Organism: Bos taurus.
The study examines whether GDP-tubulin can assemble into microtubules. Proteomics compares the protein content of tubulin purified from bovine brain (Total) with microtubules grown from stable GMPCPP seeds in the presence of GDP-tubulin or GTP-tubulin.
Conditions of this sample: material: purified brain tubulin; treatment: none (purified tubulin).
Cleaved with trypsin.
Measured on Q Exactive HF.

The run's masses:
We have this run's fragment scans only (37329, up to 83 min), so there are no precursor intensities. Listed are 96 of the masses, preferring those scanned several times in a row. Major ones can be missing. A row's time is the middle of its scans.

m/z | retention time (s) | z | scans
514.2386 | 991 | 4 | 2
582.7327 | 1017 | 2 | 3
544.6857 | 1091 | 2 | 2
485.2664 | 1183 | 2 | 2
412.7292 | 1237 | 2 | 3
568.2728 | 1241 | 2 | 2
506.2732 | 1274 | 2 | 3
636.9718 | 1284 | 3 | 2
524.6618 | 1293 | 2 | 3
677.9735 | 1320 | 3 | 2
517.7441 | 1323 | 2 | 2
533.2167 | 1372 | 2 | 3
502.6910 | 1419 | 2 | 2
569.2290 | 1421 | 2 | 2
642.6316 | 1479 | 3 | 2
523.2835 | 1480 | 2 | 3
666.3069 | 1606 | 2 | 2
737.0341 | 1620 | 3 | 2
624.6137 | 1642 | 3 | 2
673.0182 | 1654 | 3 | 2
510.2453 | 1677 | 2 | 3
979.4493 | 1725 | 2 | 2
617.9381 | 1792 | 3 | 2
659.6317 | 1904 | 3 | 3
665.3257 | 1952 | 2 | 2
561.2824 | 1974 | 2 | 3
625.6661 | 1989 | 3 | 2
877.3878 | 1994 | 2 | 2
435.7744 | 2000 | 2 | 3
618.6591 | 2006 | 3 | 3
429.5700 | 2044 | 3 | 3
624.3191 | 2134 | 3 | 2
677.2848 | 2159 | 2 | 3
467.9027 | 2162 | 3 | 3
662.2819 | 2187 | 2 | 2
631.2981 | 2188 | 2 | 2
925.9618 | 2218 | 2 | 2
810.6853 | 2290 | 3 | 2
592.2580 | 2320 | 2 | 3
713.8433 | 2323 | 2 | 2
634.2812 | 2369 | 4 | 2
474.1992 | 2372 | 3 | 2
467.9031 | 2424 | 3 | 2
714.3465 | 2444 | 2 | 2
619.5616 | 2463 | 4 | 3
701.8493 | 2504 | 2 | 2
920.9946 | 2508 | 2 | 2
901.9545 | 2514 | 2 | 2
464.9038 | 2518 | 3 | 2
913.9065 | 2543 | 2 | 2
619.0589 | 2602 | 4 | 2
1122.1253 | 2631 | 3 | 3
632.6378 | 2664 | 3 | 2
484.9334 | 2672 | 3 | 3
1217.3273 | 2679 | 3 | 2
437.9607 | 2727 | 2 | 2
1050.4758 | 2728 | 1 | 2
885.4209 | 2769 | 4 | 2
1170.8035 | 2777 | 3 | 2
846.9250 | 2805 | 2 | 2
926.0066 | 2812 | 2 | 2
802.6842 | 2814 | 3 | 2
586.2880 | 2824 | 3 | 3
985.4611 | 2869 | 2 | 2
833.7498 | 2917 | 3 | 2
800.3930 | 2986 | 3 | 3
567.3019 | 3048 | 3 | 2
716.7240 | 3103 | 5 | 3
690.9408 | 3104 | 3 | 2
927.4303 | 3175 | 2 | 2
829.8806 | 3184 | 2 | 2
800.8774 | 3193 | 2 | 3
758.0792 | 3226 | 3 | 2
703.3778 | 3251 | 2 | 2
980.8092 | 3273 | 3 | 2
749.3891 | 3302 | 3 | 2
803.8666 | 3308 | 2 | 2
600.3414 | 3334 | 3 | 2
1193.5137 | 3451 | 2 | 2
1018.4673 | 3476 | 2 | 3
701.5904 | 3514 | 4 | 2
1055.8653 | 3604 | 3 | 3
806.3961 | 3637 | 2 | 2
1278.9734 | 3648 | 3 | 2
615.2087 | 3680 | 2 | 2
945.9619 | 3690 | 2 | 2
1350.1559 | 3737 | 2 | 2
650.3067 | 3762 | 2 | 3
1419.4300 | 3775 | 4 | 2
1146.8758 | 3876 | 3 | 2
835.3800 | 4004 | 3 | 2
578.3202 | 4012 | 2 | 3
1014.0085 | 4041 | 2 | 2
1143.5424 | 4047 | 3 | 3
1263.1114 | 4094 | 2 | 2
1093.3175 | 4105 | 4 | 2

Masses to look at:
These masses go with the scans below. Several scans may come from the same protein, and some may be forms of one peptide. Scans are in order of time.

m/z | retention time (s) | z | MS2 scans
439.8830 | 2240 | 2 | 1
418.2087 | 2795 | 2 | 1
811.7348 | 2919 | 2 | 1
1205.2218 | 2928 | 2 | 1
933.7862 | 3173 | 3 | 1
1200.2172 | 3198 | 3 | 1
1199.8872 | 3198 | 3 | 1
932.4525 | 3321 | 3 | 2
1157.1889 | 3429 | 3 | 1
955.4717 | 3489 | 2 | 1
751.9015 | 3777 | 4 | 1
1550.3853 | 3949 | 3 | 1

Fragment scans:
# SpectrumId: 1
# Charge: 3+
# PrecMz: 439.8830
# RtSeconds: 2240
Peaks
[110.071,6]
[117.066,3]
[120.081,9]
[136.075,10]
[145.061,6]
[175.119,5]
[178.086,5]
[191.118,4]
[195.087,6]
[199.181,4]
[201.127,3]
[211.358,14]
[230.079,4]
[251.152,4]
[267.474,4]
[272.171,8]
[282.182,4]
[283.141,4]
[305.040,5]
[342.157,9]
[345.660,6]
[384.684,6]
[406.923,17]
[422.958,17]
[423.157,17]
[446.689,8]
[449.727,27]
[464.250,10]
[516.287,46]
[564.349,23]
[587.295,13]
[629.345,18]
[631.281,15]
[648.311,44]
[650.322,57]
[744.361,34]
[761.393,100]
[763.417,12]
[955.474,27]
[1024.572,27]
Sequence: SGAFGHLFRPDN 90%
Ion assignments: [(648.311, "y5"), (761.393, "y6 +L"), (449.727, "y7++ +H"), (955.474, "y8 +G"), (587.295, "y10++ +AF"), (145.061, "b2 +SG"), (230.079, "y2-H2O"), (631.281, "y5-NH3"), (744.361, "y6-NH3"), (117.066, "a2"), (195.087, "int(GH)"), (251.152, "int(HL)"), (342.157, "int(FGH)"), (110.071, "imm H"), (120.081, "imm F")]

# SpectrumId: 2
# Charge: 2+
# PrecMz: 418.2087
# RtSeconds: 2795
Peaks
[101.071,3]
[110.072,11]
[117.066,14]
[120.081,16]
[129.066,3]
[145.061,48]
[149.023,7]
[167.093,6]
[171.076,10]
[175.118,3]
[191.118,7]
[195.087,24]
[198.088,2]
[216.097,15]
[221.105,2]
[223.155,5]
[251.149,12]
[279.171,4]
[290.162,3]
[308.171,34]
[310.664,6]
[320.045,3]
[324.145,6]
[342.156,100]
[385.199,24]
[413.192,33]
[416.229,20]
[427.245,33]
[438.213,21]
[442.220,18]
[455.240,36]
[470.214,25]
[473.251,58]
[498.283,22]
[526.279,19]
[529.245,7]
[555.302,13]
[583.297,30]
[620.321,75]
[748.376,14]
Compared with scan 1, the neutral mass is about 482.22 Da lighter. The peaks in common include scan 1's b2. Shifted by that mass: scan 1's y6 to 279.171 (y2 here), y8 to 473.251 (y4 here).
Sequence: SGAFGHLF 99%
Ion assignments: [(279.171, "y2 +LF"), (416.229, "y3 +H"), (473.251, "y4 +G"), (620.321, "y5 +F"), (310.664, "y5++"), (748.376, "y7 +GA"), (145.061, "b2 +SG"), (216.097, "b3 +A"), (455.240, "y4-H2O"), (198.088, "b3-H2O"), (117.066, "a2"), (308.171, "int(GHL)"), (342.156, "int(FGH)"), (413.192, "int(AFGH)"), (110.072, "imm H"), (120.081, "imm F")]

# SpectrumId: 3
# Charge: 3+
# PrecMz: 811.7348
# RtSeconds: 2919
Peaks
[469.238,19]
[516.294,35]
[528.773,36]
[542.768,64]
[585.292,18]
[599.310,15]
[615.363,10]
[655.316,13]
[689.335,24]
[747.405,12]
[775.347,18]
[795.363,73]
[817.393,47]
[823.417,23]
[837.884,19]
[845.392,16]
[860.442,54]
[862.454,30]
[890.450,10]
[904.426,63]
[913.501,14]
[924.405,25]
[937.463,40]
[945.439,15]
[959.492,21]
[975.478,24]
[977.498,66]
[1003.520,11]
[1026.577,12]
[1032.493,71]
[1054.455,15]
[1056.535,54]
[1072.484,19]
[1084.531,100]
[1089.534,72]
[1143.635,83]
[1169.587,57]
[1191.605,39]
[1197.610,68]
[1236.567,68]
Sequence: GHLFRPDNFIFGQSGAGNNWAK 90%
Ion assignments: [(689.335, "y6"), (817.393, "y8 +GA"), (904.426, "y9 +S"), (1032.493, "y10 +Q"), (1236.567, "y12 +FG"), (823.417, "b7"), (937.463, "b8 +N"), (469.238, "b8++"), (1084.531, "b9 +F"), (542.768, "b9++"), (1197.610, "b10 +I"), (599.310, "b10++"), (1072.484, "y11-NH3"), (1056.535, "a9")]

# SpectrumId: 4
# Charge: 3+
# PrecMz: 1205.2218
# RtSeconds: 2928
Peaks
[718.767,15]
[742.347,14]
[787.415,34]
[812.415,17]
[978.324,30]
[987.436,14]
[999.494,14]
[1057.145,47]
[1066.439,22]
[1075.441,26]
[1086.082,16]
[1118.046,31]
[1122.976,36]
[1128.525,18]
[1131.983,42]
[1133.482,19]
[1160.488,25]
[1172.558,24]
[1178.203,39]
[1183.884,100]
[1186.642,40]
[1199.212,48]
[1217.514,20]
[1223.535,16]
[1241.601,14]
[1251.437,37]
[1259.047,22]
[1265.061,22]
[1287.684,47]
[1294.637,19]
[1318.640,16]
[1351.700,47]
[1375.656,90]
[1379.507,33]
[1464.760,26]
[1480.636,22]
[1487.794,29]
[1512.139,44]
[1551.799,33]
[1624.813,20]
Sequence: [Acetyl]-KEC[Carbamidomethyl]ENC[Carbamidomethyl]DC[Carbamidomethyl]LQGFQLTHSLGGGTGSGM[Oxidation]GTLLISK 40%; else another sequence or form 60%
Ion assignments: [(1351.700, "y15"), (1464.760, "y16 +L"), (1551.799, "y17 +S"), (1318.640, "y26++"), (978.324, "b7"), (1251.437, "b9 +C[Carbamidomethyl]L"), (1379.507, "b10 +Q"), (718.767, "b11++ +G"), (1075.441, "b17++"), (1131.983, "b18++ +L"), (1160.488, "b19++ +G"), (1217.514, "b21++ +GG"), (1287.684, "y15-CH4SO"), (1487.794, "y17-CH4SO"), (1066.439, "b17-H2O++"), (1122.976, "b18-H2O++"), (1259.047, "b22-H2O++"), (1512.139, "b28-H2O++"), (1183.884, "prec-CH4SO+++"), (1199.212, "prec-H2O+++")]

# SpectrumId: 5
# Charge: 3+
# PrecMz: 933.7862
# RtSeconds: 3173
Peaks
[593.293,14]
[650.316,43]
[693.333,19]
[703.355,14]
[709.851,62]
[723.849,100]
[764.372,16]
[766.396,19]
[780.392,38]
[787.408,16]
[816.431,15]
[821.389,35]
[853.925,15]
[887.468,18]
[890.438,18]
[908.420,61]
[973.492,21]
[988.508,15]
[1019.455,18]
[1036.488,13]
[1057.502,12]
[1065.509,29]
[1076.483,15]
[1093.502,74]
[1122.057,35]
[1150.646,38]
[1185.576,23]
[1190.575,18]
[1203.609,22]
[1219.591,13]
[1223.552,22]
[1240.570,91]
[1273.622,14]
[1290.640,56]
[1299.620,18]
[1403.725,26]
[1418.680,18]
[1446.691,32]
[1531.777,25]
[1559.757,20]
Sequence: SGAFGHLFRPDNFIFGQSGAGNNW[Trp->Kynurenin]AK 85%; else another sequence or form 15%
Ion assignments: [(693.333, "y6"), (764.372, "y7 +A"), (821.389, "y8 +G"), (908.420, "y9 +S"), (1036.488, "y10 +Q"), (1093.502, "y11 +G"), (1240.570, "y12 +F"), (1065.509, "y19++"), (1122.057, "y20++ +L"), (1190.575, "y21++ +H"), (973.492, "b9"), (1185.576, "b11 +PD"), (593.293, "b11++"), (1299.620, "b12 +N"), (650.316, "b12++"), (1446.691, "b13 +F"), (723.849, "b13++"), (1559.757, "b14 +I"), (780.392, "b14++"), (853.925, "b15++ +F"), (1019.455, "y10-NH3"), (1076.483, "y11-NH3"), (1223.552, "y12-NH3"), (1531.777, "a14")]

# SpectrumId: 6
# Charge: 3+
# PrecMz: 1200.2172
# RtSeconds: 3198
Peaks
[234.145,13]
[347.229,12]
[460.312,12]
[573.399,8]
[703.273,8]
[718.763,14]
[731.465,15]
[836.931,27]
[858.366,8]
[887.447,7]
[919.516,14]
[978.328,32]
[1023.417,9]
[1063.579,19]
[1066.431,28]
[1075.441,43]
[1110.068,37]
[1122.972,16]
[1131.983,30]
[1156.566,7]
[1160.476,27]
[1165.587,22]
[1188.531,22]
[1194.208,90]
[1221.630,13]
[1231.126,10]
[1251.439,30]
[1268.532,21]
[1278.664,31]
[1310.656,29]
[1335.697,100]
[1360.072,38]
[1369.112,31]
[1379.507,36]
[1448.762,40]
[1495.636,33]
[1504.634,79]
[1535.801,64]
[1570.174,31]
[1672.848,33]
Sequence: [Carbamyl]-KEC[Carbamidomethyl]ENC[Carbamidomethyl]DC[Carbamidomethyl]LQGFQLTHSLGGGTGSGMGTLLISK 55%; else K[Carbamyl]EC[Carbamidomethyl]ENC[Carbamidomethyl]DC[Carbamidomethyl]LQGFQLTHSLGGGTGSGMGTLLISK 25%; else another sequence or form 20%
Same sequence; the site is what is uncertain.
Ion assignments under the best match: [(234.145, "y2 +SK"), (347.229, "y3 +I"), (460.312, "y4 +L"), (573.399, "y5 +L"), (731.465, "y7 +GT"), (919.516, "y9 +GM"), (1063.579, "y11 +GS"), (1221.630, "y13 +GT"), (1278.664, "y14 +G"), (1335.697, "y15 +G"), (1448.762, "y16 +L"), (1535.801, "y17 +S"), (1672.848, "y18 +H"), (836.931, "y18++"), (887.447, "y19++ +T"), (1110.068, "y23++"), (1310.656, "y26++ +C[Carbamidomethyl]LQ"), (1268.532, "b22++"), (1570.174, "b29++"), (1165.587, "y24-NH3++"), (1023.417, "b16-H2O++"), (1360.072, "b25-H2O++"), (1504.634, "b28-H2O++"), (1194.208, "prec-H2O+++")]

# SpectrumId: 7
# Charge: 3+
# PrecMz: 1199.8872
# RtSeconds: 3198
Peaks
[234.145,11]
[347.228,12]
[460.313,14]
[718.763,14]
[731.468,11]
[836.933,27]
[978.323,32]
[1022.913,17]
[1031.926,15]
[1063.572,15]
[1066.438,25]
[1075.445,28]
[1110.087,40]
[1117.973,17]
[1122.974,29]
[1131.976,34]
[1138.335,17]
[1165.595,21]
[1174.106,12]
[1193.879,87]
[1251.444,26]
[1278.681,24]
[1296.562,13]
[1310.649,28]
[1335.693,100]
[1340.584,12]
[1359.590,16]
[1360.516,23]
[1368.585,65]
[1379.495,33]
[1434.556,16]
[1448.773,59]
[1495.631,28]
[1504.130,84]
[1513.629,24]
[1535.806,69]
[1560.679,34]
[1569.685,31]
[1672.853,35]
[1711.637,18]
Sequence: [Acetyl]-KEC[Carbamidomethyl]ENC[Carbamidomethyl]DC[Carbamidomethyl]LQGFQLTHSLGGGTGSGMGTLLISK 80%; else another sequence or form 20%
Ion assignments: [(234.145, "y2 +SK"), (347.228, "y3 +I"), (460.313, "y4 +L"), (731.468, "y7 +GTL"), (1063.572, "y11"), (1278.681, "y14 +GGT"), (1335.693, "y15 +G"), (1448.773, "y16 +L"), (1535.806, "y17 +S"), (1672.853, "y18 +H"), (836.933, "y18++"), (1110.087, "y23++"), (1174.106, "y24++ +Q"), (1310.649, "y26++ +C[Carbamidomethyl]L"), (978.323, "b7"), (1251.444, "b9 +C[Carbamidomethyl]L"), (1379.495, "b10 +Q"), (718.763, "b11++ +G"), (1711.637, "b13 +FQ"), (1031.926, "b16++ +LTH"), (1075.445, "b17++ +S"), (1131.976, "b18++ +L"), (1296.562, "b23++"), (1368.585, "b25++ +SG"), (1569.685, "b29++"), (1165.595, "y24-NH3++"), (1022.913, "b16-H2O++"), (1066.438, "b17-H2O++"), (1122.974, "b18-H2O++"), (1359.590, "b25-H2O++"), (1504.130, "b28-H2O++"), (1560.679, "b29-H2O++"), (1193.879, "prec-H2O+++")]

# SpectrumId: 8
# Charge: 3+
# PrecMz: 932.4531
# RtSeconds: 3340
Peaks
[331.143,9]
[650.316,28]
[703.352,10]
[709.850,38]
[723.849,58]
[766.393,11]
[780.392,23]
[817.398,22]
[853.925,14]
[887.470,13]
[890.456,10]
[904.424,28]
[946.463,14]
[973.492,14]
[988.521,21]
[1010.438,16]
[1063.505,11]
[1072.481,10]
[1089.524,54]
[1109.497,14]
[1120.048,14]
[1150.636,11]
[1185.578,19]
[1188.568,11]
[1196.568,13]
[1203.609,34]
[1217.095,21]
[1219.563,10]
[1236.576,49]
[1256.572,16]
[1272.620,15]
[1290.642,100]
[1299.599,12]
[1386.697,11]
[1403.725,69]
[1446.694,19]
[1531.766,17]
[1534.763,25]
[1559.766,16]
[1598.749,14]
Compared with scan 5, this peptide measures about 4.00 Da lighter. Recurring here: that scan's b11, b12, b12++, b13, b13++, b14, b14++ and b15++. Shifted by that mass, divided by the ion's charge: that scan's y9 to 904.424, y11 to 1089.524, y12 to 1236.576, y19++ to 1063.505, y20++ to 1120.048.
Sequence: SGAFGHLFRPDNFIFGQSGAGNNWAK 99%
Ion assignments: [(904.424, "y9"), (1089.524, "y11 +GQ"), (1236.576, "y12 +F"), (1063.505, "y19++"), (1120.048, "y20++ +L"), (1188.568, "y21++ +H"), (1217.095, "y22++ +G"), (1290.642, "y23++ +F"), (817.398, "b8"), (973.492, "b9 +R"), (1185.578, "b11 +PD"), (1299.599, "b12 +N"), (650.316, "b12++"), (1446.694, "b13 +F"), (723.849, "b13++"), (1559.766, "b14 +I"), (780.392, "b14++"), (853.925, "b15++ +F"), (946.463, "b17++ +GQ"), (1196.568, "b23++"), (1072.481, "y11-NH3"), (1219.563, "y12-NH3")]
Probable co-eluting peptide: AVC[Carbamidomethyl]MLSNTTAIAEAWAR, charge 2, m/z 932.96; its peaks: b3 331.143, y6 703.352, y8 887.470, y9 988.521, y11 1203.609, y13 1403.725, y14 1534.763

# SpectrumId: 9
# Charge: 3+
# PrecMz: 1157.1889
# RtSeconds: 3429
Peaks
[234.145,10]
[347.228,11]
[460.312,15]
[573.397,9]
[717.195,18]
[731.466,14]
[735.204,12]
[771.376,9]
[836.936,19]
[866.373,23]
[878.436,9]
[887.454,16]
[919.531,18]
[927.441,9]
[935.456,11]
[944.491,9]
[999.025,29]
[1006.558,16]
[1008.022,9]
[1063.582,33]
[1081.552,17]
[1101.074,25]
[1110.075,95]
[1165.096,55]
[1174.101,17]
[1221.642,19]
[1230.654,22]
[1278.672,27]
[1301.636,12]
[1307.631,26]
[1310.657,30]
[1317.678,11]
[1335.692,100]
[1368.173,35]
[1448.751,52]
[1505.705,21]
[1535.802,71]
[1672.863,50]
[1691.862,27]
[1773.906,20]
Sequence: [Acetyl]-EC[Carbamidomethyl]ENC[Carbamidomethyl]DC[Carbamidomethyl]LQGFQLTHSLGGGTGSGMGTLLISK 75%; else another sequence or form 25%
Ion assignments: [(234.145, "y2 +SK"), (347.228, "y3 +I"), (460.312, "y4 +L"), (573.397, "y5 +L"), (731.466, "y7 +GT"), (919.531, "y9 +GM"), (1006.558, "y10 +S"), (1063.582, "y11 +G"), (1221.642, "y13 +GT"), (1278.672, "y14 +G"), (1335.692, "y15 +G"), (1448.751, "y16 +L"), (1535.802, "y17 +S"), (1672.863, "y18 +H"), (836.936, "y18++"), (1773.906, "y19 +T"), (887.454, "y19++"), (1008.022, "y21++ +QL"), (1081.552, "y22++ +F"), (1110.075, "y23++ +G"), (1174.101, "y24++ +Q"), (1230.654, "y25++ +L"), (1310.657, "y26++ +C[Carbamidomethyl]"), (1368.173, "y27++ +D"), (735.204, "b5"), (1317.678, "y15-H2O"), (999.025, "y21-H2O++"), (1101.074, "y23-H2O++"), (1165.096, "y24-H2O++"), (1301.636, "y26-H2O++"), (717.195, "b5-H2O")]

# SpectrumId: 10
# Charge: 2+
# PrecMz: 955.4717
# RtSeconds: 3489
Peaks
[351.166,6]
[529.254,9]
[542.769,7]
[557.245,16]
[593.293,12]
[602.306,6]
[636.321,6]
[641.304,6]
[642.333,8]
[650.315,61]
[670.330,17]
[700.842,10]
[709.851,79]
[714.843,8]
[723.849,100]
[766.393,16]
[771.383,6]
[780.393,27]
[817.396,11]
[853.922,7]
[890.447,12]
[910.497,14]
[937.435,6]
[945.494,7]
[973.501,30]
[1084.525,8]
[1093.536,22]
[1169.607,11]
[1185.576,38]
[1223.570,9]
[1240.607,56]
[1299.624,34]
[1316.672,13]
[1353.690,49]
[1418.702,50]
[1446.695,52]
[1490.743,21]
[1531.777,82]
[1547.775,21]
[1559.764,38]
Against scan 1, the neutral mass is about 592.30 Da heavier. Shifted by that mass: scan 1's y5 to 1240.607 (y10 here), y6 to 1353.690 (y11 here), y8 to 1547.775 (y13 here).
Sequence: SGAFGHLFRPDNFIFGQ 99%
Ion assignments: [(351.166, "y3 +FGQ"), (937.435, "y8"), (1093.536, "y9 +R"), (1240.607, "y10 +F"), (1353.690, "y11 +L"), (1490.743, "y12 +H"), (1547.775, "y13 +G"), (557.245, "b6"), (670.330, "b7 +L"), (817.396, "b8 +F"), (973.501, "b9 +R"), (1185.576, "b11 +PD"), (593.293, "b11++"), (1299.624, "b12 +N"), (650.315, "b12++"), (1446.695, "b13 +F"), (723.849, "b13++"), (1559.764, "b14 +I"), (780.393, "b14++"), (853.922, "b15++ +F"), (1223.570, "y10-NH3"), (641.304, "b12-H2O++"), (714.843, "b13-H2O++"), (771.383, "b14-H2O++"), (529.254, "a6"), (642.333, "a7"), (1418.702, "a13"), (1531.777, "a14")]

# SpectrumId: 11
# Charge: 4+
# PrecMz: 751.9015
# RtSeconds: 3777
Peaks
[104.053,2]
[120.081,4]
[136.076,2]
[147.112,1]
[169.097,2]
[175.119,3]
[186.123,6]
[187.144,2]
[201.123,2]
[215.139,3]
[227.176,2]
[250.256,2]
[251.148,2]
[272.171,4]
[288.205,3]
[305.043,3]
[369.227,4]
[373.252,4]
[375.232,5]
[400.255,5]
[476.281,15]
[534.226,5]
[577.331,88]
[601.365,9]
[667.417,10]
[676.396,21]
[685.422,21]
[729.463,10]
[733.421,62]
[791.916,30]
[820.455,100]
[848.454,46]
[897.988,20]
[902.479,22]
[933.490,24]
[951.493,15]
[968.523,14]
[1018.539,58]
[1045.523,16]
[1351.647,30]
Sequence: TLK[Carbamidomethyl]LATPTYGDLNHLVSATMSGVTTSLR 90%
Ion assignments: [(175.119, "y1 +R"), (288.205, "y2 +L"), (375.232, "y3 +S"), (476.281, "y4 +T"), (577.331, "y5 +T"), (676.396, "y6 +V"), (733.421, "y7 +G"), (820.455, "y8 +S"), (951.493, "y9 +M"), (968.523, "y27+++"), (215.139, "b2 +TL"), (400.255, "b3 +K[Carbamidomethyl]"), (685.422, "b6 +LAT"), (791.916, "b14++"), (848.454, "b15++ +L"), (897.988, "b16++ +V"), (933.490, "y9-H2O"), (667.417, "b6-H2O"), (1018.539, "b19-H2O++"), (187.144, "a2"), (201.123, "int(VT)"), (251.148, "int(HL)"), (104.053, "imm M"), (136.076, "imm Y")]

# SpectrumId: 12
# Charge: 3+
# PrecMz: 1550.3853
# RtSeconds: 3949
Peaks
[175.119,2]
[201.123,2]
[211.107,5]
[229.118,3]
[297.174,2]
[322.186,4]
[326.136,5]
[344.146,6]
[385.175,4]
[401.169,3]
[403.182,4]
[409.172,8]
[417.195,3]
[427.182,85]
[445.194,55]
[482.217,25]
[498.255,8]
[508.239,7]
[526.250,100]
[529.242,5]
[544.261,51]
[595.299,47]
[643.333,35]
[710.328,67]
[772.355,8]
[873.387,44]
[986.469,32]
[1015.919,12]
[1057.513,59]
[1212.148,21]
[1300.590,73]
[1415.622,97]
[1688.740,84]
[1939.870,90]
Sequence: [Acetyl]-VSDTVVEPYNATLSIHQLVENTDETYC[Carbamidomethyl]IDNEALYDIC[Carbamidomethyl]FR 40%; else another sequence or form 60%
Ion assignments: [(175.119, "y1 +R"), (322.186, "y2 +F"), (482.217, "y3 +C[Carbamidomethyl]"), (595.299, "y4 +I"), (710.328, "y5 +D"), (873.387, "y6 +Y"), (986.469, "y7 +L"), (1057.513, "y8 +A"), (1300.590, "y10 +NE"), (1415.622, "y11 +D"), (1688.740, "y13 +C[Carbamidomethyl]I"), (229.118, "b2 +[Acetyl]-VS"), (344.146, "b3 +D"), (445.194, "b4 +T"), (544.261, "b5 +V"), (643.333, "b6 +V"), (211.107, "b2-H2O"), (326.136, "b3-H2O"), (427.182, "b4-H2O"), (526.250, "b5-H2O"), (201.123, "a2"), (417.195, "a4"), (403.182, "int(SDTV)")]

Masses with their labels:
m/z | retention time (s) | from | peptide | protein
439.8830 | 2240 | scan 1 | SGAFGHLFRPDN | TUBB3
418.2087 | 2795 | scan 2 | SGAFGHLF | TUBB3
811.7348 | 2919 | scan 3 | GHLFRPDNFIFGQSGAGNNWAK | TUBB3
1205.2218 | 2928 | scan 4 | [Acetyl]-KEC[Carbamidomethyl]ENC[Carbamidomethyl]DC[Carbamidomethyl]LQGFQLTHSLGGGTGSGM[Oxidation]GTLLISK (only a guess) | TUBB3, if the peptide is right
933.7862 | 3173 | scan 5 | SGAFGHLFRPDNFIFGQSGAGNNW[Trp->Kynurenin]AK | TUBB3
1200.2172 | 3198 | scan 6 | [Carbamyl]-KEC[Carbamidomethyl]ENC[Carbamidomethyl]DC[Carbamidomethyl]LQGFQLTHSLGGGTGSGMGTLLISK (uncertain) | TUBB3, if the peptide is right
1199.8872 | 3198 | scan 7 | [Acetyl]-KEC[Carbamidomethyl]ENC[Carbamidomethyl]DC[Carbamidomethyl]LQGFQLTHSLGGGTGSGMGTLLISK (uncertain) | TUBB3, if the peptide is right
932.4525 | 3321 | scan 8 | SGAFGHLFRPDNFIFGQSGAGNNWAK | TUBB3
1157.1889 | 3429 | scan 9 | [Acetyl]-EC[Carbamidomethyl]ENC[Carbamidomethyl]DC[Carbamidomethyl]LQGFQLTHSLGGGTGSGMGTLLISK (uncertain) | TUBB3, if the peptide is right
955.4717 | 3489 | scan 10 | SGAFGHLFRPDNFIFGQ | TUBB3
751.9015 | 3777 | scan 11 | TLK[Carbamidomethyl]LATPTYGDLNHLVSATMSGVTTSLR | TUBB3
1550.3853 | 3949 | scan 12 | [Acetyl]-VSDTVVEPYNATLSIHQLVENTDETYC[Carbamidomethyl]IDNEALYDIC[Carbamidomethyl]FR (only a guess) | TUBB3, if the peptide is right

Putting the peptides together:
- Scans 1, 2, 3, 5, 8, 10 and 11: 6 peptides of Tubulin beta-3 chain (TUBB3, Q2T9S0). These scans cover residues 78-103 and 214-241 of its 450 residues. Scans 4, 6, 7, 9 and 12 may belong here too.